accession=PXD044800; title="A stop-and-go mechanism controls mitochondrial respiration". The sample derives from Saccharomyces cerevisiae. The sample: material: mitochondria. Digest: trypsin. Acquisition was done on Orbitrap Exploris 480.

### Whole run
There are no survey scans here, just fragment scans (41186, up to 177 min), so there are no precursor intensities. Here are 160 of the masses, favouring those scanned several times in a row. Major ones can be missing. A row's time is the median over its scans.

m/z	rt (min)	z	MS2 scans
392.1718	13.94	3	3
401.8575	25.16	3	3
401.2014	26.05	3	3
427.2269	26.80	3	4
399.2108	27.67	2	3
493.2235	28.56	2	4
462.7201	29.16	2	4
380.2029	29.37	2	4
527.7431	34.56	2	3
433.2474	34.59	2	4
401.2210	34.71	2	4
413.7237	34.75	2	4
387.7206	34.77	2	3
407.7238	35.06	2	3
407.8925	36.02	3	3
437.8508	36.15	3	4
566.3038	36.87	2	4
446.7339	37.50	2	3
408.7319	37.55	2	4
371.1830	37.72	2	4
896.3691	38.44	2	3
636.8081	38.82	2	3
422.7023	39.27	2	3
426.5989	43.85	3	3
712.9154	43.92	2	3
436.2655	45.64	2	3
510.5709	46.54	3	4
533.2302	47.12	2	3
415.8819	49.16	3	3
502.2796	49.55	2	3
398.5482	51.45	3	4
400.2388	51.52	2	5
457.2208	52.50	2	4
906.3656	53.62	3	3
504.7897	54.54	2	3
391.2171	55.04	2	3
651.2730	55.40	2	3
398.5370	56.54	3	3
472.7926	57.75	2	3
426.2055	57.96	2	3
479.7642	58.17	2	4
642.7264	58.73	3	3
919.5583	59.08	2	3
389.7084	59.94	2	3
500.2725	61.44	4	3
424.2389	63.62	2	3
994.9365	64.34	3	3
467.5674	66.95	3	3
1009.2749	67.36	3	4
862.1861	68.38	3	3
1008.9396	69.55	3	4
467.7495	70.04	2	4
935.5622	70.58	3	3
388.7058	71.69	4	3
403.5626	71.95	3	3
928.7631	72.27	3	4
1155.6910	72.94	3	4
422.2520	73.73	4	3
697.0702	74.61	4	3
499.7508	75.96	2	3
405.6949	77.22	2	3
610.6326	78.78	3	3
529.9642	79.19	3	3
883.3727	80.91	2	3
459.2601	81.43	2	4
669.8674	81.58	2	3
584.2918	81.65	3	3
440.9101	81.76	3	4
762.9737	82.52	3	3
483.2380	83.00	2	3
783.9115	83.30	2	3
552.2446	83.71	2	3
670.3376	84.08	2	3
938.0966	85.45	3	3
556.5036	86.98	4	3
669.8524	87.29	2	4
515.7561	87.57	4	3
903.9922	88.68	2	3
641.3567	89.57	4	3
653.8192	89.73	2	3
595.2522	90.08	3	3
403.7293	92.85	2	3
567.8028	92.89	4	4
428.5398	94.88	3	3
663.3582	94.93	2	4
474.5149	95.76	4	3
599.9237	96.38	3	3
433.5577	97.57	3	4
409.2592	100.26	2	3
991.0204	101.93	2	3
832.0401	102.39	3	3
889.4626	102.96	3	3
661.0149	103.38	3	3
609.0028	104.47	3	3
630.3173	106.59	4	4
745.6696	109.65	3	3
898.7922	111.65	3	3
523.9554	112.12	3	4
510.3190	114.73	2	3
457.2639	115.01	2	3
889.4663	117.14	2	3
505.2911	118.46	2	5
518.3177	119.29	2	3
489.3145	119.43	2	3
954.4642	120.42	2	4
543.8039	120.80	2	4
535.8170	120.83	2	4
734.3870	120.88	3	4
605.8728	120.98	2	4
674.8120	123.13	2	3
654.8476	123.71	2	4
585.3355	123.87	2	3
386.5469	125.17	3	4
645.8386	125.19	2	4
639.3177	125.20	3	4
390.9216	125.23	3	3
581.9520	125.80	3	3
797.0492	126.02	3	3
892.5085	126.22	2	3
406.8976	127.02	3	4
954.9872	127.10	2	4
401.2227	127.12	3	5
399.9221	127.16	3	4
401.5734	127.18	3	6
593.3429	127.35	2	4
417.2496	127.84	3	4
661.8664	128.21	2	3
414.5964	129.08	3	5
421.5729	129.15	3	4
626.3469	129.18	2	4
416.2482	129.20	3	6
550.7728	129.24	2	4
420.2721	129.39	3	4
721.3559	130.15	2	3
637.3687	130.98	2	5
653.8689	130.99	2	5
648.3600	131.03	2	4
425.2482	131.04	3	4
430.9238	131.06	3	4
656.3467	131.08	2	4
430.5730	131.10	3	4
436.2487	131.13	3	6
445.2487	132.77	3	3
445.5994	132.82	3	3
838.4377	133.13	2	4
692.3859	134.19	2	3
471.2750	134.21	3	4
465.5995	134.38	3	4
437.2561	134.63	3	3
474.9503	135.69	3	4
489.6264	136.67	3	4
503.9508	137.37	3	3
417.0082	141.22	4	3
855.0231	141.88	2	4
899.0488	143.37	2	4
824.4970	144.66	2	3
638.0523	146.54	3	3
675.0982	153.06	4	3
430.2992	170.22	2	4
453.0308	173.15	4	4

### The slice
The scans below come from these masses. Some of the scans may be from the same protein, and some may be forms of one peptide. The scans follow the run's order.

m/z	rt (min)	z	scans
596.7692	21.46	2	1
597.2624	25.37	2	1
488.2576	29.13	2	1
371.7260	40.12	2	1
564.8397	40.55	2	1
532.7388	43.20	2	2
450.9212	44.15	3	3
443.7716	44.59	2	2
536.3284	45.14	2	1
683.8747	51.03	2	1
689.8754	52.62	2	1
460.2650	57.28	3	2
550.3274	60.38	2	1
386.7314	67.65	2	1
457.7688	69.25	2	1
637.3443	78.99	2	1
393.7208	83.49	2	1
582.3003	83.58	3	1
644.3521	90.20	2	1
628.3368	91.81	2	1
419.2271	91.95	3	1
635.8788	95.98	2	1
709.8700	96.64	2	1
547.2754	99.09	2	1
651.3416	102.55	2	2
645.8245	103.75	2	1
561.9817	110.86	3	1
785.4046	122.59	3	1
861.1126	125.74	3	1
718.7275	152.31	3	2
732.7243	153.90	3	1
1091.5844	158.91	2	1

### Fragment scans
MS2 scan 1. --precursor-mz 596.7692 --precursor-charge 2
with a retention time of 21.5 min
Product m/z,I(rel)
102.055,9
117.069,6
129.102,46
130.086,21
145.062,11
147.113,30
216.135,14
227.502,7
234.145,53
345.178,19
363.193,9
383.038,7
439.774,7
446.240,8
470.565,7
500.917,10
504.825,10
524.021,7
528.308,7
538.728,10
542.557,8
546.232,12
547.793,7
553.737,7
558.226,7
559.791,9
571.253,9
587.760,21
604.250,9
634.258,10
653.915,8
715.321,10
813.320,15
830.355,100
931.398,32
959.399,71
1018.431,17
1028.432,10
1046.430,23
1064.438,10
Labelled peaks: 147.113 (y1 +K), 234.145 (y2 +S), 715.321 (b6), 830.355 (b7 +D), 959.399 (b8 +E), 1046.430 (b9 +S), 129.102 (y1-H2O), 130.086 (y1-NH3), 216.135 (y2-H2O), 345.178 (y3-H2O), 1018.431 (y9-H2O), 931.398 (a8), 587.760 (precursor-H2O^2+), 145.062 (GS internal), 102.055 (imm E)
Possible identities:
#1 RWNNGSDESK [probable, 90%]

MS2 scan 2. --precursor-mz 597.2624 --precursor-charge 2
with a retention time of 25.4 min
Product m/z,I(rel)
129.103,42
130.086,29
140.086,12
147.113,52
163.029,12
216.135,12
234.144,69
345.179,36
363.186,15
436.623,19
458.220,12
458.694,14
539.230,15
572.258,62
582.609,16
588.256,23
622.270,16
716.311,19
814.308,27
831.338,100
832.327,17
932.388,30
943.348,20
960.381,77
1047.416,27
Compared with scan 1, the neutral mass is about 0.99 Da heavier. Shared peaks include scan 1's y1 and y2. Shifted by that mass: that scan's b6 to 716.311, b7 to 831.338, b8 to 960.381, b9 to 1047.416.
Labelled peaks: 147.113 (y1 +K), 234.144 (y2 +S), 363.186 (y3 +E), 622.270 (y6 +GSD), 572.258 (b4), 716.311 (b6 +GS), 831.338 (b7 +D), 960.381 (b8 +E), 1047.416 (b9 +S), 129.103 (y1-H2O), 130.086 (y1-NH3), 216.135 (y2-H2O), 345.179 (y3-H2O), 814.308 (b7-NH3), 943.348 (b8-NH3), 932.388 (a8), 588.256 (precursor-H2O^2+)
Possible identities:
#1 RWNN(deam)GSDESK [probable, 95%]

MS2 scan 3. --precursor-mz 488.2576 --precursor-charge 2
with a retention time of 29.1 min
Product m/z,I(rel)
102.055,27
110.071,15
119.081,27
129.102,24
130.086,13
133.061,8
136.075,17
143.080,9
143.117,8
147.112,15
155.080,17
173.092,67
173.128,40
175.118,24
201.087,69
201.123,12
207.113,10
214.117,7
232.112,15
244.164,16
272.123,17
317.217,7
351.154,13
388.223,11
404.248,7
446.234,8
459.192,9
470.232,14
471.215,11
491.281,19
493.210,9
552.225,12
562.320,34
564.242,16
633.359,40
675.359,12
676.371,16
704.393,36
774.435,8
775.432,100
Labelled peaks: 147.112 (y1 +K), 317.217 (y3 +GL), 404.248 (y4 +S), 491.281 (y5 +S), 562.320 (y6 +A), 633.359 (y7 +A), 704.393 (y8 +A), 775.432 (y9 +A), 388.223 (y9^2+), 201.087 (b2 +AE), 272.123 (b3 +A), 129.102 (y1-H2O), 130.086 (y1-NH3), 173.092 (a2), 143.080 (AA internal), 214.117 (AAA internal), 102.055 (imm E)
Possible identities:
#1 AEAAAASSGLK [confident, 99%]

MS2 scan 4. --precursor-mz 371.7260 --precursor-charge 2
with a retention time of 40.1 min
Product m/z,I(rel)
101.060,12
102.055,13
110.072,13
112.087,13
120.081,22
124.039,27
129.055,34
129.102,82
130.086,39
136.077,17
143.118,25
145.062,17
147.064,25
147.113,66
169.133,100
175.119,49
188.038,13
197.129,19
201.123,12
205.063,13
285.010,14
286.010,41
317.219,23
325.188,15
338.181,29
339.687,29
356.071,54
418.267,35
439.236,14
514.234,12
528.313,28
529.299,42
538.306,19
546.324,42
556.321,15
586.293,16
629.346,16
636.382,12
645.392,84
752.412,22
Labelled peaks: 147.113 (y1 +K), 317.219 (y3 +GL), 418.267 (y4 +T), 546.324 (y5 +Q), 645.392 (y6 +V), 197.129 (b2 +PV), 325.188 (b3 +Q), 129.102 (y1-H2O), 130.086 (y1-NH3), 201.123 (y4-NH3^2+), 528.313 (y5-H2O), 529.299 (y5-NH3), 169.133 (a2)
Possible identities:
#1 PVQTGLK [confident, 99%]

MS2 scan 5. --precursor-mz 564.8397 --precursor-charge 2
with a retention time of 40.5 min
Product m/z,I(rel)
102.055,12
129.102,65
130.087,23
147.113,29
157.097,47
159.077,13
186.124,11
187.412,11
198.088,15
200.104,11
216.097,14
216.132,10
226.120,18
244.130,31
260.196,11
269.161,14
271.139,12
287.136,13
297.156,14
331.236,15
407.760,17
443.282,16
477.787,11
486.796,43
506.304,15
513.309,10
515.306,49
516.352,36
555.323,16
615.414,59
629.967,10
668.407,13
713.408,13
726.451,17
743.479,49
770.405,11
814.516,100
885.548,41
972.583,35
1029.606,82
Labelled peaks: 147.113 (y1 +K), 260.196 (y2 +L), 331.236 (y3 +A), 516.352 (y4 +K(cam)), 615.414 (y5 +V), 743.479 (y6 +Q), 814.516 (y7 +A), 407.760 (y7^2+), 885.548 (y8 +A), 443.282 (y8^2+), 972.583 (y9 +S), 486.796 (y9^2+), 1029.606 (y10 +G), 515.306 (y10^2+), 157.097 (b2 +VG), 244.130 (b3 +S), 130.087 (y1-NH3), 726.451 (y6-NH3), 477.787 (y9-H2O^2+), 506.304 (y10-H2O^2+), 226.120 (b3-H2O), 297.156 (b4-H2O), 129.102 (a2), 216.132 (a3), 159.077 (SA internal), 198.088 (GSA-H2O internal), 200.104 (AQ internal), 216.097 (GSA internal), 271.139 (AAQ internal), 287.136 (GSAA internal)
Possible identities:
#1 VGSAAQVK(cam)ALK [probable, 90%]

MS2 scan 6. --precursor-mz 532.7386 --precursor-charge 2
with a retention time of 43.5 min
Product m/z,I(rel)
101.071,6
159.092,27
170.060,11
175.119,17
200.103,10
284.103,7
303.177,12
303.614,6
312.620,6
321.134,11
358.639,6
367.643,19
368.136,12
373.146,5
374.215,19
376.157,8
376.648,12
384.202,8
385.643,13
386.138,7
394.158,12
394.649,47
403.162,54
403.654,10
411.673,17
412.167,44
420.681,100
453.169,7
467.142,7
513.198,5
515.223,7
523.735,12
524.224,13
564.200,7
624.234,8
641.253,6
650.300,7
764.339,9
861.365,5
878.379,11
Labelled peaks: nothing assigned
Possible identities: no peptide assigned

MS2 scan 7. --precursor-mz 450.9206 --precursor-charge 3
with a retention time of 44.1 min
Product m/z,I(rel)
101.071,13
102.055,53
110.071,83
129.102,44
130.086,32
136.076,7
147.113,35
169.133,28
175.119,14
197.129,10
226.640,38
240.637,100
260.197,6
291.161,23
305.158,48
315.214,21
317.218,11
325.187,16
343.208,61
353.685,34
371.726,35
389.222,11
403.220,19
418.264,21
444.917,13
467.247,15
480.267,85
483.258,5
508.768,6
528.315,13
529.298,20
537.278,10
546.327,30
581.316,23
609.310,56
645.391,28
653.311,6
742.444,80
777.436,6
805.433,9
Compared with scan 4, this peptide measures about 608.30 Da heavier. Recurring here: scan 4's y1, y3, y4, y5 and y6. Shifted by that mass: that scan's b2 to 805.433 (b7 here).
Labelled peaks: 147.113 (y1 +K), 260.197 (y2 +L), 317.218 (y3 +G), 418.264 (y4 +T), 546.327 (y5 +Q), 645.391 (y6 +V), 742.444 (y7 +P), 371.726 (y7^2+), 343.208 (b3 +RSV), 480.267 (b4 +H), 240.637 (b4^2+), 609.310 (b5 +E), 305.158 (b5^2+), 353.685 (b6^2+ +P), 805.433 (b7 +V), 403.220 (b7^2+), 467.247 (b8^2+ +Q), 129.102 (y1-H2O), 130.086 (y1-NH3), 528.315 (y5-H2O), 529.298 (y5-NH3), 508.768 (b9-H2O^2+), 537.278 (b10-H2O^2+), 315.214 (a3), 581.316 (a5), 777.436 (a7), 444.917 (precursor-H2O^3+), 169.133 (PV-CO internal), 197.129 (PV internal), 325.187 (PVQ internal), 483.258 (PVQTG internal), 101.071 (imm Q), 102.055 (imm E), 110.071 (imm H)
Possible identities:
#1 RSVHEPVQTGLK [confident, 99%]

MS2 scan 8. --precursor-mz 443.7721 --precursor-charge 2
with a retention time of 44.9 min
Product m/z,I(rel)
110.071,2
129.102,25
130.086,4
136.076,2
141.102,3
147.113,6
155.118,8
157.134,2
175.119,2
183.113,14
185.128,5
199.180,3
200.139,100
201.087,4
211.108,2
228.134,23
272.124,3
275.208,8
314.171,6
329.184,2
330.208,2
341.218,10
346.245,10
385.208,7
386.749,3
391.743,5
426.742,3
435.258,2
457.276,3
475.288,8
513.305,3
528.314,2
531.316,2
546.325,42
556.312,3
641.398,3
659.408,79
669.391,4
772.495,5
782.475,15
Labelled peaks: 147.113 (y1 +K), 275.208 (y2 +K), 346.245 (y3 +A), 475.288 (y4 +E), 546.325 (y5 +A), 659.408 (y6 +L), 330.208 (y6^2+), 772.495 (y7 +L), 386.749 (y7^2+), 228.134 (b2 +NL), 341.218 (b3 +L), 129.102 (y1-H2O), 130.086 (y1-NH3), 457.276 (y4-H2O), 528.314 (y5-H2O), 641.398 (y6-H2O), 211.108 (b2-NH3), 200.139 (a2), 435.258 (precursor-NH3^2+), 157.134 (LA-CO internal), 185.128 (LA internal), 201.087 (AE internal), 272.124 (AEA internal), 314.171 (LAE internal), 329.184 (EAK internal), 385.208 (LAEA internal)
Possible identities:
#1 NLLAEAKK [confident, 99%]

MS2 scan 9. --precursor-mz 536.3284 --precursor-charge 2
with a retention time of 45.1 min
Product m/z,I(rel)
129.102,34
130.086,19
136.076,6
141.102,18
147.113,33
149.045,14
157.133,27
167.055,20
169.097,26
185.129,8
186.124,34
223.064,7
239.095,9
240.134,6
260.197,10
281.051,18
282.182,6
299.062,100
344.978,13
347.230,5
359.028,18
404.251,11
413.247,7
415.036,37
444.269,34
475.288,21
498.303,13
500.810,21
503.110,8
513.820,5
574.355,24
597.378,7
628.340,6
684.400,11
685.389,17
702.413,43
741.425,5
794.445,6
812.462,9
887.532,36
Labelled peaks: 147.113 (y1 +K), 260.197 (y2 +L), 347.230 (y3 +S), 404.251 (y4 +G), 475.288 (y5 +A), 574.355 (y6 +V), 702.413 (y7 +Q), 887.532 (y8 +K(cam)), 444.269 (y8^2+), 500.810 (y9^2+ +L), 185.129 (b2 +AL), 498.303 (b4 +K(cam)Q), 597.378 (b5 +V), 812.462 (b8 +AGS), 129.102 (y1-H2O), 130.086 (y1-NH3), 684.400 (y7-H2O), 685.389 (y7-NH3), 794.445 (b8-H2O), 157.133 (a2)
Possible identities:
#1 ALK(cam)QVAGSLK [probable, 90%]

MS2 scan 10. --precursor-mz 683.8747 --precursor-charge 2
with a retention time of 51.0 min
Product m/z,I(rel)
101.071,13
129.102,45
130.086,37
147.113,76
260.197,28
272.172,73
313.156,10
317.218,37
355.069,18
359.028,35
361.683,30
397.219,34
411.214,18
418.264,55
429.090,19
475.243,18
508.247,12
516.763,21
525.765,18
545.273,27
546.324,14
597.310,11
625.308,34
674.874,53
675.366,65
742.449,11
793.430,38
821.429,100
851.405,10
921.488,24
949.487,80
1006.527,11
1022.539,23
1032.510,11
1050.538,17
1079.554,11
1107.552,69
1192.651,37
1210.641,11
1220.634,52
Relative to scan 7, the neutral mass is about 15.99 Da heavier. Recurring here: that scan's y1, y2, y3, y4, y5 and y7. Moved by the same mass, divided by the ion's charge: that scan's b5 to 625.308, b6^2+ to 361.683, b7 to 821.429, b7^2+ to 411.214, b8^2+ to 475.243.
Labelled peaks: 147.113 (y1 +K), 260.197 (y2 +L), 317.218 (y3 +G), 418.264 (y4 +T), 546.324 (y5 +Q), 742.449 (y7 +PV), 1210.641 (y11), 625.308 (b5), 361.683 (b6^2+ +P), 821.429 (b7 +V), 411.214 (b7^2+), 949.487 (b8 +Q), 475.243 (b8^2+), 1050.538 (b9 +T), 525.765 (b9^2+), 1107.552 (b10 +G), 1220.634 (b11 +L), 129.102 (y1-H2O), 130.086 (y1-NH3), 1006.527 (y9-H2O), 1192.651 (y11-H2O), 597.310 (y11-NH3^2+), 1032.510 (b9-H2O), 516.763 (b9-H2O^2+), 545.273 (b10-H2O^2+), 793.430 (a7), 921.488 (a8), 1022.539 (a9), 1079.554 (a10), 674.874 (precursor-H2O^2+), 675.366 (precursor-NH3^2+), 101.071 (imm Q)
Possible identities:
#1 RSVH(ox)EPVQTGLK [likely, 70%]

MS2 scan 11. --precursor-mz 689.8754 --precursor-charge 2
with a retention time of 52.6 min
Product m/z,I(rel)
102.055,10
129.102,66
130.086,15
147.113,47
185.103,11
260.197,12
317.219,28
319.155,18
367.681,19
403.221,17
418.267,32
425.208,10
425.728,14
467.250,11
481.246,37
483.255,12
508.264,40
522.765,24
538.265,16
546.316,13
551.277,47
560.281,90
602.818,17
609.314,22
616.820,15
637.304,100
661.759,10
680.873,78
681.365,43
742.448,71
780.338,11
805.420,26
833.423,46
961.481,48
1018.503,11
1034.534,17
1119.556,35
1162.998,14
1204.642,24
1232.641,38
Compared with scan 7, the neutral mass is about 28.00 Da heavier. The peaks in common include scan 7's y1, y2, y3, y4, y5 and y7. Moved by the same mass, divided by the ion's charge: that scan's b4 to 508.264, b5 to 637.304, b6^2+ to 367.681, b7 to 833.423, b8^2+ to 481.246.
Labelled peaks: 147.113 (y1 +K), 260.197 (y2 +L), 317.219 (y3 +G), 418.267 (y4 +T), 546.316 (y5 +Q), 742.448 (y7 +PV), 185.103 (b1 +(fo)-R), 508.264 (b4 +SVH), 637.304 (b5 +E), 367.681 (b6^2+ +P), 833.423 (b7 +V), 961.481 (b8 +Q), 481.246 (b8^2+), 1119.556 (b10 +TG), 560.281 (b10^2+), 1232.641 (b11 +L), 616.820 (b11^2+), 129.102 (y1-H2O), 130.086 (y1-NH3), 522.765 (b9-H2O^2+), 551.277 (b10-H2O^2+), 609.314 (a5), 1204.642 (a11), 680.873 (precursor-H2O^2+), 681.365 (precursor-NH3^2+), 483.255 (PVQTG internal), 102.055 (imm E)
Possible identities:
#1 (fo)-RSVHEPVQTGLK [likely, 80%]

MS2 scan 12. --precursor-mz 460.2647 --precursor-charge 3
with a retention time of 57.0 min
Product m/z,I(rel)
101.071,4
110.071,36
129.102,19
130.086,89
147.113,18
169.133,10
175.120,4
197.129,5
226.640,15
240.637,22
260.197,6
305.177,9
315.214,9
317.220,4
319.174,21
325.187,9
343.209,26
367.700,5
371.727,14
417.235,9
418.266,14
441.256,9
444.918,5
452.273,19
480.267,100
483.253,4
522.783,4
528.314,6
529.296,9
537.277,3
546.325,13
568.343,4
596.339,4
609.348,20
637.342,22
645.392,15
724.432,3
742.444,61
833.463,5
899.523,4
Compared with scan 7, the neutral mass is about 28.03 Da heavier. Shared peaks include scan 7's y1, y2, y3, y4, y5, y6, y7 and y7^2+. Moved by the same mass, divided by the ion's charge: that scan's b5 to 637.342, b5^2+ to 319.174, b6^2+ to 367.700, b7 to 833.463, b7^2+ to 417.235.
Labelled peaks: 147.113 (y1 +K), 260.197 (y2 +L), 317.220 (y3 +G), 418.266 (y4 +T), 546.325 (y5 +Q), 645.392 (y6 +V), 742.444 (y7 +P), 371.727 (y7^2+), 637.342 (b5), 319.174 (b5^2+), 367.700 (b6^2+ +P), 833.463 (b7 +V), 417.235 (b7^2+), 129.102 (y1-H2O), 130.086 (y1-NH3), 528.314 (y5-H2O), 529.296 (y5-NH3), 724.432 (y7-H2O), 522.783 (b9-H2O^2+), 609.348 (a5), 169.133 (PV-CO internal), 197.129 (PV internal), 325.187 (PVQ internal), 483.253 (PVQTG internal), 596.339 (PVQTGL internal), 101.071 (imm Q), 110.071 (imm H)
Possible identities:
#1 R(me)SVHE(me)PVQTGLK [likely, 70%]

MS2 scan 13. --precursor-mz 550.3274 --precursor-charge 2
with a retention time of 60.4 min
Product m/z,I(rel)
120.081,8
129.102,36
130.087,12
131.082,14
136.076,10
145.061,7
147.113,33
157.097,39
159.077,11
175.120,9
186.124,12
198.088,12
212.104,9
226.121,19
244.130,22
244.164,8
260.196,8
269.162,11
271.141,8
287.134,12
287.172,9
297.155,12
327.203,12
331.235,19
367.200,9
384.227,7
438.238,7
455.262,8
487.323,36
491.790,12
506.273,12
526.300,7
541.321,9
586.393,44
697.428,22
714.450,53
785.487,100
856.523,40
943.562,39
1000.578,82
Relative to scan 5, this peptide measures about 29.02 Da lighter. Shared peaks include scan 5's b2, b3, y1, y2 and y3. Shifted by that mass: scan 5's y4 to 487.323, y5 to 586.393, y6 to 714.450, y7 to 785.487, y8 to 856.523.
Labelled peaks: 147.113 (y1 +K), 260.196 (y2 +L), 331.235 (y3 +A), 487.323 (y4 +K(fo)), 586.393 (y5 +V), 714.450 (y6 +Q), 785.487 (y7 +A), 856.523 (y8 +A), 943.562 (y9 +S), 1000.578 (y10 +G), 157.097 (b2 +VG), 244.130 (b3 +S), 130.087 (y1-NH3), 697.428 (y6-NH3), 491.790 (y10-H2O^2+), 226.121 (b3-H2O), 297.155 (b4-H2O), 129.102 (a2), 541.321 (precursor-H2O^2+), 131.082 (SA-CO internal), 145.061 (GS internal), 159.077 (SA internal), 271.141 (AAQ internal), 287.134 (GSAA internal), 327.203 (VK(fo)A internal), 384.227 (QVK(fo) internal), 455.262 (AQVK(fo) internal)
Possible identities:
#1 VGSAAQVK(fo)ALK [probable, 90%]

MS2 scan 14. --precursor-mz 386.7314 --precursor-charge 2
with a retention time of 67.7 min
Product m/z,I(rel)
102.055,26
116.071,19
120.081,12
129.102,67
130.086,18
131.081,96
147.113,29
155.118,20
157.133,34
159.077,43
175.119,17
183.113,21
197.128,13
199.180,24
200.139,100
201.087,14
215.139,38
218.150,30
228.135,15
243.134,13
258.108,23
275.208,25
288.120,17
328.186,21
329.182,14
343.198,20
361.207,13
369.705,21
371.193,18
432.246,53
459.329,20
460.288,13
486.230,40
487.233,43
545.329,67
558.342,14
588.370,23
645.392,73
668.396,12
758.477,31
Compared with scan 8, this peptide measures about 114.08 Da lighter. Shared peaks include scan 8's b2 and y1. Moved by the same mass: scan 8's y4 to 361.207 (y3 here), y5 to 432.246 (y4 here), y6 to 545.329 (y5 here).
Labelled peaks: 147.113 (y1 +K), 218.150 (y2 +A), 361.207 (y3 +E(me)), 432.246 (y4 +A), 545.329 (y5 +L), 228.135 (b2 +NL), 129.102 (y1-H2O), 130.086 (y1-NH3), 343.198 (y3-H2O), 200.139 (a2), 328.186 (LAE(me) internal)
Possible identities:
#1 NLLAE(me)AK [probable, 90%]

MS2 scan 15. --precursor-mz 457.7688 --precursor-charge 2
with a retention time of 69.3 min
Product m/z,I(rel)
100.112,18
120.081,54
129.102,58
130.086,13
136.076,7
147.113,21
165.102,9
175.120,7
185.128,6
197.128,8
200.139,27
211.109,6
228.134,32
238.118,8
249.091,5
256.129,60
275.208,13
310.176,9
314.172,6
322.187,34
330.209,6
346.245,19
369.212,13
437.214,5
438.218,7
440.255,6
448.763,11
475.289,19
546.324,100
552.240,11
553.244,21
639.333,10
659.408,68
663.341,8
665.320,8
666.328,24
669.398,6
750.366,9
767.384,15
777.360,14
Against scan 8, this peptide measures about 27.99 Da heavier. Recurring here: scan 8's y1, y2, y3, y4, y5, y6 and y6^2+. Moved by the same mass: that scan's b2 to 256.129, b3 to 369.212.
Labelled peaks: 147.113 (y1 +K), 275.208 (y2 +K), 346.245 (y3 +A), 475.289 (y4 +E), 546.324 (y5 +A), 659.408 (y6 +L), 330.209 (y6^2+), 256.129 (b2 +(fo)-NL), 369.212 (b3 +L), 440.255 (b4 +A), 129.102 (y1-H2O), 130.086 (y1-NH3), 238.118 (b2-H2O), 228.134 (a2), 448.763 (precursor-H2O^2+), 185.128 (LA internal), 200.139 (AK internal), 314.172 (LAE internal)
Possible identities:
#1 (fo)-NLLAEAKK [probable, 85%]

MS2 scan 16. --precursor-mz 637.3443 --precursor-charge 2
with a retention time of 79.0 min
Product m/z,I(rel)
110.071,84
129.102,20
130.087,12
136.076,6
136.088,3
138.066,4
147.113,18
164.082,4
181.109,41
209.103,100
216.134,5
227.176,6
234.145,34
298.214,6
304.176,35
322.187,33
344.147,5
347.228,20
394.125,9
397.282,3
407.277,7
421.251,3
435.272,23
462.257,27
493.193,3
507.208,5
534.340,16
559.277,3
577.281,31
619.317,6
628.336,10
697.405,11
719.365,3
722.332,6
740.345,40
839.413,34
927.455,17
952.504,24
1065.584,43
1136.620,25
Labelled peaks: 147.113 (y1 +K), 234.145 (y2 +S), 347.228 (y3 +L), 462.257 (y4 +D), 577.281 (y5 +D), 740.345 (y6 +Y), 839.413 (y7 +V), 952.504 (y8 +I), 1065.584 (y9 +L), 1136.620 (y10 +A), 209.103 (b2 +HA), 322.187 (b3 +L), 435.272 (b4 +I), 534.340 (b5 +V), 697.405 (b6 +Y), 927.455 (b8 +DD), 129.102 (y1-H2O), 130.087 (y1-NH3), 216.134 (y2-H2O), 559.277 (y5-H2O), 722.332 (y6-H2O), 304.176 (b3-H2O), 181.109 (a2), 407.277 (a4), 628.336 (precursor-H2O^2+), 227.176 (LI internal), 298.214 (ALI internal), 344.147 (DDL internal), 394.125 (YDD internal), 397.282 (ALIV internal), 493.193 (VYDD internal), 507.208 (YDDL internal), 110.071 (imm H), 136.076 (imm Y)
Possible identities:
#1 HALIVYDDLSK [confident, 99%]

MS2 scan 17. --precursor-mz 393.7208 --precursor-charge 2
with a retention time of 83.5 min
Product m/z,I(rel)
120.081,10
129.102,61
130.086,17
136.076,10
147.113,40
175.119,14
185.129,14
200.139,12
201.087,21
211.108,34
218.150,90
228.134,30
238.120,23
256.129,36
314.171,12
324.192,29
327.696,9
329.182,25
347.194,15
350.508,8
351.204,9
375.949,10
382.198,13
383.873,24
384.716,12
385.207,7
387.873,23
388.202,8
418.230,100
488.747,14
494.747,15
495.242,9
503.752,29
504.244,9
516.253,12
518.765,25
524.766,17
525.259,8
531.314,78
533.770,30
Relative to scan 15, this peptide measures about 128.10 Da lighter. Shared peaks include scan 15's b2 and y1. Shifted by that mass: that scan's y3 to 218.150 (y2 here), y4 to 347.194 (y3 here), y5 to 418.230 (y4 here), y6 to 531.314 (y5 here).
Labelled peaks: 147.113 (y1 +K), 218.150 (y2 +A), 347.194 (y3 +E), 418.230 (y4 +A), 531.314 (y5 +L), 256.129 (b2 +(fo)-NL), 129.102 (y1-H2O), 130.086 (y1-NH3), 200.139 (y2-H2O), 329.182 (y3-H2O), 238.120 (b2-H2O), 351.204 (b3-H2O), 228.134 (a2), 384.716 (precursor-H2O^2+), 385.207 (precursor-NH3^2+), 185.129 (LA internal), 201.087 (AE internal), 314.171 (LAE internal)
Possible identities:
#1 (fo)-NLLAEAK [probable, 85%]

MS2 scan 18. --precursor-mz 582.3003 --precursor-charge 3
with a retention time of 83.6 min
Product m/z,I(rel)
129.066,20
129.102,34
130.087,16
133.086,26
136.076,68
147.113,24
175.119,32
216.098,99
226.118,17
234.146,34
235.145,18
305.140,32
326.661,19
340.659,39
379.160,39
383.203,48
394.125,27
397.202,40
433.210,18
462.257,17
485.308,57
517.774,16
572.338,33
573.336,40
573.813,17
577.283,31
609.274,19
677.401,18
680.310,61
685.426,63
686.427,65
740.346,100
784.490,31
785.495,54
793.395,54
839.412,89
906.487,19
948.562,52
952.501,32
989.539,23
Labelled peaks: 147.113 (y1 +K), 234.146 (y2 +S), 462.257 (y4 +DL), 577.283 (y5 +D), 740.346 (y6 +Y), 839.412 (y7 +V), 952.501 (y8 +I), 609.274 (b5), 305.140 (b5^2+), 680.310 (b6 +A), 340.659 (b6^2+), 793.395 (b7 +L), 397.202 (b7^2+), 906.487 (b8 +I), 129.102 (y1-H2O), 130.087 (y1-NH3), 394.125 (YDD internal), 136.076 (imm Y)
Possible identities:
#1 DNGK(cam)HALIVYDDLSK [unlikely, 30%]
#2 (cam)-DNGKHALIVYDDLSK [unlikely, 20%]
#3 DNGKH(cam)ALIVYDDLSK [unlikely, 15%]
#4 D(cam)NGKHALIVYDDLSK [unlikely, 5%]
Localization is not certain.

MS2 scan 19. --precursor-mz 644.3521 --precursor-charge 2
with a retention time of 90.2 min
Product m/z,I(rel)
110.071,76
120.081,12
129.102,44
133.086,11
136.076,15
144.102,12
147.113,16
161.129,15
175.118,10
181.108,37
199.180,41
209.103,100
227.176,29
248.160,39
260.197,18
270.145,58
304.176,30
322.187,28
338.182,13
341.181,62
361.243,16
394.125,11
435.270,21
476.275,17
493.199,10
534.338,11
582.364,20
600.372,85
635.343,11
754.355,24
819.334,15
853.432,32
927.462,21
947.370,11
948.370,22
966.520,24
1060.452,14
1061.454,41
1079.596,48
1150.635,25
Labelled peaks: nothing assigned
Possible identities: none found

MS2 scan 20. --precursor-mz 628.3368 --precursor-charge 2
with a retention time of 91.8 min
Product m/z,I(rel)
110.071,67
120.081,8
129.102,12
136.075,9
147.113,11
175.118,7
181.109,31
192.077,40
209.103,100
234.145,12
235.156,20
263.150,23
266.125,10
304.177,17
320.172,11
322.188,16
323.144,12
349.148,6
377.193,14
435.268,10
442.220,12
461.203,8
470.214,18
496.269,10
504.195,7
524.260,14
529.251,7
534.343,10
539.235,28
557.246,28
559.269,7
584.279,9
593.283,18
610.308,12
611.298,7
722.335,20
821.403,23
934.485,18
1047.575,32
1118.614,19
Labelled peaks: 147.113 (y1 +K), 234.145 (y2 +S), 559.269 (y5 +D(-h2o)DL), 722.335 (y6 +Y), 821.403 (y7 +V), 934.485 (y8 +I), 1047.575 (y9 +L), 1118.614 (y10 +A), 209.103 (b2 +HA), 322.188 (b3 +L), 435.268 (b4 +I), 534.343 (b5 +V), 129.102 (y1-H2O), 304.177 (b3-H2O), 181.109 (a2), 110.071 (imm H), 136.075 (imm Y)
Possible identities:
#1 HALIVYD(-h2o)DLSK [possible, 45%]
#2 HALIVYDD(-h2o)LSK [possible, 45%]
Localization is not certain.

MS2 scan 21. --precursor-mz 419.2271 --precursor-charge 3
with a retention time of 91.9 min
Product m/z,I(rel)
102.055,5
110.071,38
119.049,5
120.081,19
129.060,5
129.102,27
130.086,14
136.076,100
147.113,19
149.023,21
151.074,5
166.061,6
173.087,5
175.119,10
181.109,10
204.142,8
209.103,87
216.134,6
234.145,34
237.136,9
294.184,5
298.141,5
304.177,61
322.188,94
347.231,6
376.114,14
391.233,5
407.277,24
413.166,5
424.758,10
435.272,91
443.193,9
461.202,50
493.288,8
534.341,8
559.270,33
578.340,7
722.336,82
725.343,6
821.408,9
Labelled peaks: 147.113 (y1 +K), 234.145 (y2 +S), 347.231 (y3 +L), 559.270 (y5 +D(-h2o)D), 722.336 (y6 +Y), 821.408 (y7 +V), 209.103 (b2 +HA), 322.188 (b3 +L), 435.272 (b4 +I), 534.341 (b5 +V), 129.102 (y1-H2O), 130.086 (y1-NH3), 216.134 (y2-H2O), 304.177 (b3-H2O), 181.109 (a2), 407.277 (a4), 376.114 (YD(-h2o)D internal), 413.166 (D(-h2o)DLS internal), 110.071 (imm H), 136.076 (imm Y)
Possible identities:
#1 HALIVYD(-h2o)DLSK [possible, 45%]
#2 HALIVYDD(-h2o)LSK [possible, 45%]
Localization is not certain.

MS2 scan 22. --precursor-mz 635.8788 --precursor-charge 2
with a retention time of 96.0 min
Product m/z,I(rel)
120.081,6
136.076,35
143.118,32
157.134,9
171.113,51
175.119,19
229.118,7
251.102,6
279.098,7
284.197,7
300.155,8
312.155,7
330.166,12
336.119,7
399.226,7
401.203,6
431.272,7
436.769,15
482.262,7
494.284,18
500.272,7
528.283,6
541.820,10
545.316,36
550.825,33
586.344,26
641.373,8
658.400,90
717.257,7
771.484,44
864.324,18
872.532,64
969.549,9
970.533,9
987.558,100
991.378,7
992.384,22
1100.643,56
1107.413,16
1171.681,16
Labelled peaks: 175.119 (y1 +R), 431.272 (y3 +QK), 545.316 (y4 +N), 658.400 (y5 +L), 771.484 (y6 +I), 872.532 (y7 +T), 436.769 (y7^2+), 987.558 (y8 +D), 494.284 (y8^2+), 1100.643 (y9 +L), 550.825 (y9^2+), 1171.681 (y10 +A), 586.344 (y10^2+), 171.113 (b2 +VA), 284.197 (b3 +L), 399.226 (b4 +D), 500.272 (b5 +T), 641.373 (y5-NH3), 969.549 (y8-H2O), 970.533 (y8-NH3), 541.820 (y9-H2O^2+), 482.262 (b5-H2O), 143.118 (a2), 229.118 (LD internal), 300.155 (ALD internal), 312.155 (LDT-H2O internal), 330.166 (LDT internal), 401.203 (ALDT internal)
Possible identities:
#1 VALDTILNQKR [confident, 99%]

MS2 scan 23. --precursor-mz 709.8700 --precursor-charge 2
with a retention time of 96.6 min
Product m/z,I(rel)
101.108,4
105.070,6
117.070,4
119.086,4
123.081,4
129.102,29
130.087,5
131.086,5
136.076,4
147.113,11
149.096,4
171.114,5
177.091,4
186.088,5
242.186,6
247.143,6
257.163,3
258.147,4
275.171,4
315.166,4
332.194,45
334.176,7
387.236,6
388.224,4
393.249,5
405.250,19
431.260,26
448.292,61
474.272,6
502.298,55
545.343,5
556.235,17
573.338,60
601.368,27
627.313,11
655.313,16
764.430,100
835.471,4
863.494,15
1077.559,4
Labelled peaks: 147.113 (y1 +K), 275.171 (y2 +Q), 332.194 (y3 +G), 431.260 (y4 +V), 502.298 (y5 +A), 601.368 (y6 +V), 764.430 (y7 +Y), 863.494 (y8 +V), 242.186 (b2 +KL), 405.250 (b3 +Y), 655.313 (b5 +C(triox)V), 129.102 (y1-H2O), 130.087 (y1-NH3), 257.163 (y2-H2O), 258.147 (y2-NH3), 315.166 (y3-NH3), 387.236 (b3-H2O), 388.224 (b3-NH3), 101.108 (a1), 627.313 (a5), 171.114 (VA internal), 186.088 (GQ internal), 334.176 (YVA internal), 136.076 (imm Y)
Possible identities:
#1 KLYC(triox)VYVAVGQK [probable, 90%]

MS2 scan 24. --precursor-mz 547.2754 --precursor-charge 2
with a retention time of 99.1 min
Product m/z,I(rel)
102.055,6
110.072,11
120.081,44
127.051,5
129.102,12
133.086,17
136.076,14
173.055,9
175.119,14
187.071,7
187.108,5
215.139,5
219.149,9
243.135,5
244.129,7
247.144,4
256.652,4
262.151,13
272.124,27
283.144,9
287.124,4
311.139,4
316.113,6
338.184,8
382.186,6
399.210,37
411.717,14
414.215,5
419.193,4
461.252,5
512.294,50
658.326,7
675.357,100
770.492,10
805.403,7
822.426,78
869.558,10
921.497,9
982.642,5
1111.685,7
Labelled peaks: 175.119 (y1 +R), 262.151 (y2 +S), 399.210 (y3 +H), 512.294 (y4 +L), 256.652 (y4^2+), 675.357 (y5 +Y), 338.184 (y5^2+), 822.426 (y6 +F), 411.717 (y6^2+), 921.497 (y7 +V), 461.252 (y7^2+), 173.055 (b2 +GD), 272.124 (b3 +V), 419.193 (b4 +F), 382.186 (y3-NH3), 658.326 (y5-NH3), 805.403 (y6-NH3), 244.129 (a3), 219.149 (VF-CO internal), 247.144 (VF internal), 283.144 (FY-CO internal), 311.139 (FY internal), 414.215 (YLH internal), 110.072 (imm H), 120.081 (imm F), 136.076 (imm Y)
Possible identities:
#1 GDVFYLHSR [confident, 99%]

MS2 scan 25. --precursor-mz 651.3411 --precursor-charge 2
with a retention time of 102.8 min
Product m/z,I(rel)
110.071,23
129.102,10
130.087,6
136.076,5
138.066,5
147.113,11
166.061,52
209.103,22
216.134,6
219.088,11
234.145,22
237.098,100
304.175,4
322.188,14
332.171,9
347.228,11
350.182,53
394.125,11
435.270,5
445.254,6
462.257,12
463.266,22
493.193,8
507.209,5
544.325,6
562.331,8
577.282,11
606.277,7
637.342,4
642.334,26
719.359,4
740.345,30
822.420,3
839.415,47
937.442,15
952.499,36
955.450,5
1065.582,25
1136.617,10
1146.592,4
Against scan 16, the neutral mass is about 27.99 Da heavier. Recurring here: that scan's y3, y4, y5, y6, y7, y8, y9 and y10. Moved by the same mass: scan 16's b2 to 237.098, b3 to 350.182, b4 to 463.266, b5 to 562.331, b8 to 955.450.
Labelled peaks: 147.113 (y1 +K), 234.145 (y2 +S), 347.228 (y3 +L), 462.257 (y4 +D), 577.282 (y5 +D), 740.345 (y6 +Y), 839.415 (y7 +V), 952.499 (y8 +I), 1065.582 (y9 +L), 1136.617 (y10 +A), 166.061 (b1 +(fo)-H), 237.098 (b2 +A), 350.182 (b3 +L), 463.266 (b4 +I), 562.331 (b5 +V), 955.450 (b8 +YDD), 129.102 (y1-H2O), 130.087 (y1-NH3), 216.134 (y2-H2O), 219.088 (b2-H2O), 332.171 (b3-H2O), 445.254 (b4-H2O), 544.325 (b5-H2O), 822.420 (b7-H2O), 937.442 (b8-H2O), 138.066 (a1), 209.103 (a2), 322.188 (a3), 435.270 (a4), 642.334 (precursor-H2O^2+), 394.125 (YDD internal), 493.193 (VYDD internal), 507.209 (YDDL internal), 110.071 (imm H), 136.076 (imm Y)
Possible identities:
#1 (fo)-HALIVYDDLSK [probable, 90%]

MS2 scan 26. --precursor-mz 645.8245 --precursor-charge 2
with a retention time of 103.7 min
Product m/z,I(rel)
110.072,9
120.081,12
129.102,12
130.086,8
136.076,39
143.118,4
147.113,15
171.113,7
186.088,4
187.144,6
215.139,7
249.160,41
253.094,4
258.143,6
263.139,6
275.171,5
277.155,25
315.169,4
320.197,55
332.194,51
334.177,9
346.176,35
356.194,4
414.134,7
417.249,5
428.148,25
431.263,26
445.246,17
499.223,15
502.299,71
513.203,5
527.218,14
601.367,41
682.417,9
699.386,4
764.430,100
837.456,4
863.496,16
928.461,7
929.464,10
Compared with scan 23, this peptide measures about 128.09 Da lighter. Shared peaks include that scan's y1, y2, y3, y4, y5, y6, y7 and y8. Moved by the same mass: that scan's b3 to 277.155 (b2 here), b5 to 527.218 (b4 here).
Labelled peaks: 147.113 (y1 +K), 275.171 (y2 +Q), 332.194 (y3 +G), 431.263 (y4 +V), 502.299 (y5 +A), 601.367 (y6 +V), 764.430 (y7 +Y), 863.496 (y8 +V), 277.155 (b2 +LY), 428.148 (b3 +C(triox)), 527.218 (b4 +V), 129.102 (y1-H2O), 130.086 (y1-NH3), 258.143 (y2-NH3), 315.169 (y3-NH3), 249.160 (a2), 499.223 (a4), 143.118 (VA-CO internal), 171.113 (VA internal), 186.088 (GQ internal), 263.139 (VY internal), 334.177 (YVA internal), 356.194 (AVGQ internal), 414.134 (YC(triox)V internal), 513.203 (C(triox)VYV internal), 136.076 (imm Y)
Possible identities:
#1 LYC(triox)VYVAVGQK [probable, 90%]

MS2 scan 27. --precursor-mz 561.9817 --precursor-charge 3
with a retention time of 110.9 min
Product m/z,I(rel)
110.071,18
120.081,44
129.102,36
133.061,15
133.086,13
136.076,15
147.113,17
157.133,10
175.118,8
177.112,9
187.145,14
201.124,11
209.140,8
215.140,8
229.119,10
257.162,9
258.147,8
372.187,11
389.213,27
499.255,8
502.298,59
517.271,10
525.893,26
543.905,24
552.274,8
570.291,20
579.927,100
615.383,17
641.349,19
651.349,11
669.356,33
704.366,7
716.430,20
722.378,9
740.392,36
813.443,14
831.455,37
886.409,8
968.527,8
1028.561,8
Labelled peaks: 147.113 (y1 +K), 389.213 (y3 +NQ), 502.298 (y4 +L), 615.383 (y5 +I), 716.430 (y6 +T), 831.455 (y7 +D), 499.255 (b5), 570.291 (b6 +A), 669.356 (b7 +V), 740.392 (b8 +A), 129.102 (y1-H2O), 257.162 (y2-H2O), 258.147 (y2-NH3), 372.187 (y3-NH3), 813.443 (y7-H2O), 552.274 (b6-H2O), 651.349 (b7-H2O), 722.378 (b8-H2O), 187.145 (TI-CO internal), 201.124 (LD-CO internal), 215.140 (TI internal), 229.119 (LD internal)
Possible identities:
#1 (pyro)-QTGKTAVALDTILNQK [confident, 99%]

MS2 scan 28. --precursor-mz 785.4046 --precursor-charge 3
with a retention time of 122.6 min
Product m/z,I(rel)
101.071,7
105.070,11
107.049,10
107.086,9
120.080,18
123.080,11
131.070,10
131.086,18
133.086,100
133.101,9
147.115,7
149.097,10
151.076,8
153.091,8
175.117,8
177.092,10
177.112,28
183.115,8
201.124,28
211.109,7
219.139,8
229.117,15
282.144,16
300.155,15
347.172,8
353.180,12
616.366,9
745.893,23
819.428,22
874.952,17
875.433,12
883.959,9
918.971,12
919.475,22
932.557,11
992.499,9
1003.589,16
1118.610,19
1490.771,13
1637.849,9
Labelled peaks: 175.117 (y1 +R), 616.366 (y5), 932.557 (y8 +STK), 1003.589 (y9 +A), 1118.610 (y10 +D), 1490.771 (y14), 745.893 (y14^2+), 1637.849 (y15 +F), 819.428 (y15^2+), 918.971 (y17^2+ +AQ), 992.499 (y18^2+ +F), 229.117 (b2 +EV), 300.155 (b3 +A), 874.952 (y16-NH3^2+), 211.109 (b2-H2O), 282.144 (b3-H2O), 353.180 (b4-H2O), 201.124 (a2), 347.172 (FAQ internal), 101.071 (imm Q), 120.080 (imm F), 919.475 (y17^2+ 13C)
Possible identities:
#1 EVAAFAQFGSDLDASTKQTLVR [confident, 99%]

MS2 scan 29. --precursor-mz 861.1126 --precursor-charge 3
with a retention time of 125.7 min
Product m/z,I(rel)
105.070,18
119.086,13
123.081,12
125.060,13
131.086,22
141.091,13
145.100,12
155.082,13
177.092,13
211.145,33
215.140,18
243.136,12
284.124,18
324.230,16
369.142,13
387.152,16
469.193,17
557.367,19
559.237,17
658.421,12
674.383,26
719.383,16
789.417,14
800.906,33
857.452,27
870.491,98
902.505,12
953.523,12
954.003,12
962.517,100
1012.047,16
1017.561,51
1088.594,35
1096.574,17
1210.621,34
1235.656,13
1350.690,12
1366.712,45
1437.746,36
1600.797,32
Labelled peaks: 674.383 (y6), 789.417 (y7 +D), 902.505 (y8 +L), 1096.574 (y10 +GH), 1210.621 (y11 +N), 1366.712 (y13 +GV), 1437.746 (y14 +A), 719.383 (y14^2+), 1600.797 (y15 +Y), 800.906 (y15^2+), 857.452 (y16^2+ +I), 962.517 (y18^2+ +PL), 1012.047 (y19^2+ +V), 559.237 (b5), 953.523 (y18-H2O^2+), 954.003 (y18-NH3^2+), 155.082 (b2-H2O), 284.124 (b3-H2O), 145.100 (a2), 211.145 (PL internal), 215.140 (IE-CO internal), 243.136 (IE internal), 324.230 (PLI internal), 369.142 (EEQ-H2O internal), 387.152 (EEQ internal)
Possible identities:
#1 ATEEQVPLIYAGVNGHLDGIELSR [probable, 90%]

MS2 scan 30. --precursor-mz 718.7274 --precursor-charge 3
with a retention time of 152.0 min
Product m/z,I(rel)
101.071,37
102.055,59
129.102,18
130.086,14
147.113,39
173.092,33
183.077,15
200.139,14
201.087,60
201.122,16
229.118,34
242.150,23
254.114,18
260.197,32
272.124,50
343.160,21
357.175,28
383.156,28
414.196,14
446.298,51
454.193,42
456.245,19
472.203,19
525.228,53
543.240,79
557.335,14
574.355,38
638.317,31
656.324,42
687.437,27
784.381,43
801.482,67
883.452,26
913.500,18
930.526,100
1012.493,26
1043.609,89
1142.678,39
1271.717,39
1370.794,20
Labelled peaks: 147.113 (y1 +K), 260.197 (y2 +L), 446.298 (y4 +SV), 574.355 (y5 +Q), 687.437 (y6 +L), 801.482 (y7 +N), 930.526 (y8 +E), 1043.609 (y9 +L), 1142.678 (y10 +V), 1271.717 (y11 +E), 1370.794 (y12 +V), 201.087 (b2 +EA), 272.124 (b3 +A), 472.203 (b5 +EA), 543.240 (b6 +A), 656.324 (b7 +I), 784.381 (b8 +Q), 883.452 (b9 +V), 1012.493 (b10 +E), 129.102 (y1-H2O), 130.086 (y1-NH3), 557.335 (y5-NH3), 913.500 (y8-NH3), 183.077 (b2-H2O), 254.114 (b3-H2O), 383.156 (b4-H2O), 454.193 (b5-H2O), 525.228 (b6-H2O), 638.317 (b7-H2O), 102.055 (a1), 173.092 (a2), 201.122 (VE-CO internal), 229.118 (VE internal), 242.150 (IQ internal), 343.160 (AAEA internal), 357.175 (QVE internal), 456.245 (QVEV internal), 101.071 (imm Q)
Possible identities:
#1 EAAEAAIQVEVLENLQSVLK [confident, 99%]

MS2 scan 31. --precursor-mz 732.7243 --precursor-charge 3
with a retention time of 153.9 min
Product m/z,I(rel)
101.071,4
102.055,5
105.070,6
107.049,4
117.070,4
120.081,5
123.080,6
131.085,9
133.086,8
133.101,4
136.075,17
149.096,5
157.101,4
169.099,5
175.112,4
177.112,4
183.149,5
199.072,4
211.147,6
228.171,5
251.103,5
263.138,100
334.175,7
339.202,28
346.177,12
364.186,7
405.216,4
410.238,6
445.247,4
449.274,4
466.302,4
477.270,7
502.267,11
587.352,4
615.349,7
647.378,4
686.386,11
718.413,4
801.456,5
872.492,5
Labelled peaks: 263.138 (y2 +PF), 334.175 (y3 +A), 251.103 (b2 +YS), 364.186 (b3 +I), 477.270 (b4 +I), 647.378 (b6 +VA), 718.413 (b7 +A), 346.177 (b3-H2O), 801.456 (b8-H2O), 872.492 (b9-H2O), 449.274 (a4), 339.202 (PLQ internal), 410.238 (APLQ internal), 445.247 (YLAP internal), 502.267 (PLQY internal), 615.349 (PLQYL internal), 686.386 (PLQYLA internal), 101.071 (imm Q), 102.055 (imm E), 120.081 (imm F), 136.075 (imm Y)
Possible identities:
#1 YSIIVAATASEAAPLQYLAPF [probable, 90%]

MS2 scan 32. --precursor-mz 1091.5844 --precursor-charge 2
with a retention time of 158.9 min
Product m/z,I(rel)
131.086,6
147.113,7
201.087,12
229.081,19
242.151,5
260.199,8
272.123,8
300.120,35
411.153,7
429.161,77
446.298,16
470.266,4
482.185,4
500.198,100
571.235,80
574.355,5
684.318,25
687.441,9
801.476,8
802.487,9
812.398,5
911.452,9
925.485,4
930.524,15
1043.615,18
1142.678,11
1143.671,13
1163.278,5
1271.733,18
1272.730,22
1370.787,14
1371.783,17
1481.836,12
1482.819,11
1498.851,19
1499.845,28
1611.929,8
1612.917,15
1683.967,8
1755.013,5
Relative to scan 30, this peptide measures about 27.99 Da heavier. Recurring here: that scan's y5, y6, y7, y8, y9, y10, y11 and y12. Shifted by that mass: that scan's b2 to 229.081, b3 to 300.120, b5 to 500.198, b6 to 571.235, b7 to 684.318.
Labelled peaks: 147.113 (y1 +K), 260.199 (y2 +L), 446.298 (y4 +SV), 574.355 (y5 +Q), 687.441 (y6 +L), 801.476 (y7 +N), 930.524 (y8 +E), 1043.615 (y9 +L), 1142.678 (y10 +V), 1271.733 (y11 +E), 1370.787 (y12 +V), 1498.851 (y13 +Q), 1611.929 (y14 +I), 229.081 (b2 +(fo)-EA), 300.120 (b3 +A), 429.161 (b4 +E), 500.198 (b5 +A), 571.235 (b6 +A), 684.318 (b7 +I), 911.452 (b9 +QV), 1481.836 (y13-NH3), 411.153 (b4-H2O), 482.185 (b5-H2O), 201.087 (a2), 272.123 (a3), 242.151 (IQ internal), 1143.671 (y10 13C), 1272.730 (y11 13C), 1371.783 (y12 13C), 1499.845 (y13 13C)
Possible identities:
#1 (fo)-EAAEAAIQVEVLENLQSVLK [probable, 90%]

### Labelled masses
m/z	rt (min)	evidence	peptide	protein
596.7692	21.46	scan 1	RWNNGSDESK	ATP1
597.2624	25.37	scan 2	RWNN(deam)GSDESK	ATP1
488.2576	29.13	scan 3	AEAAAASSGLK	ATP16
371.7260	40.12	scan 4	PVQTGLK	ATP1
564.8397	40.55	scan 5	VGSAAQVK(cam)ALK	ATP1
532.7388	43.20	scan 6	no label	-
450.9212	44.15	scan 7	RSVHEPVQTGLK	ATP1
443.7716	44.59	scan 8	NLLAEAKK	ATP16 (or a close relative)
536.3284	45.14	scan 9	ALK(cam)QVAGSLK	ATP1
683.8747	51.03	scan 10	RSVH(ox)EPVQTGLK (uncertain)	ATP1, if the peptide is right
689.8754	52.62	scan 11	(fo)-RSVHEPVQTGLK (uncertain)	ATP1, if the peptide is right
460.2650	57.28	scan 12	R(me)SVHE(me)PVQTGLK (uncertain)	ATP1, if the peptide is right
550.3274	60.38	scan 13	VGSAAQVK(fo)ALK	ATP1
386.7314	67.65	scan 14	NLLAE(me)AK	ATP16 (or a close relative)
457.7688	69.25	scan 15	(fo)-NLLAEAKK	ATP16 (or a close relative)
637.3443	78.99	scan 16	HALIVYDDLSK	ATP1
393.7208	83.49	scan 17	(fo)-NLLAEAK	ATP16 (or a close relative)
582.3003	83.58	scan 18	DNGK(cam)HALIVYDDLSK (only a guess)	ATP1, if the peptide is right
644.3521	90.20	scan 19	no label	-
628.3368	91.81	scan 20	HALIVYD(-h2o)DLSK (site uncertain)	ATP1
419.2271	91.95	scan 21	HALIVYD(-h2o)DLSK (site uncertain)	ATP1
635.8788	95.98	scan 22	VALDTILNQKR	ATP1
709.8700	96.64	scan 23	KLYC(triox)VYVAVGQK	ATP1
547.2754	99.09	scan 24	GDVFYLHSR	ATP1
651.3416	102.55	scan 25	(fo)-HALIVYDDLSK	ATP1
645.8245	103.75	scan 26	LYC(triox)VYVAVGQK	ATP1
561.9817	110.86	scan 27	(pyro)-QTGKTAVALDTILNQK	ATP1
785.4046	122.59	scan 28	EVAAFAQFGSDLDASTKQTLVR	ATP1
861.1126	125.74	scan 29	ATEEQVPLIYAGVNGHLDGIELSR	ATP1
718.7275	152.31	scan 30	EAAEAAIQVEVLENLQSVLK	ATP16
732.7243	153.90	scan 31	YSIIVAATASEAAPLQYLAPF	ATP1
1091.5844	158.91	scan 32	(fo)-EAAEAAIQVEVLENLQSVLK	ATP16

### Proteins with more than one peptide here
- Scans 1, 2, 4, 5, 7, 9, 13, 16, 20, 21, 22, 23, 24, 25, 26, 27, 28, 29 and 31: 14 peptides of ATP synthase subunit alpha, mitochondrial (ATP1, P07251). These scans cover residues 177-188, 209-246, 265-285, 300-310, 333-341, 411-428, 436-457 and 474-497 of its 545 residues. Scans 10, 11, 12 and 18 may belong here too.
- Scans 3, 8, 14, 15, 17, 30 and 32: 4 peptides of ATP synthase subunit delta, mitochondrial (ATP16, Q12165). These scans cover residues 23-33, 125-132 and 141-160 of its 160 residues. 2 of the peptides could also come from a close relative.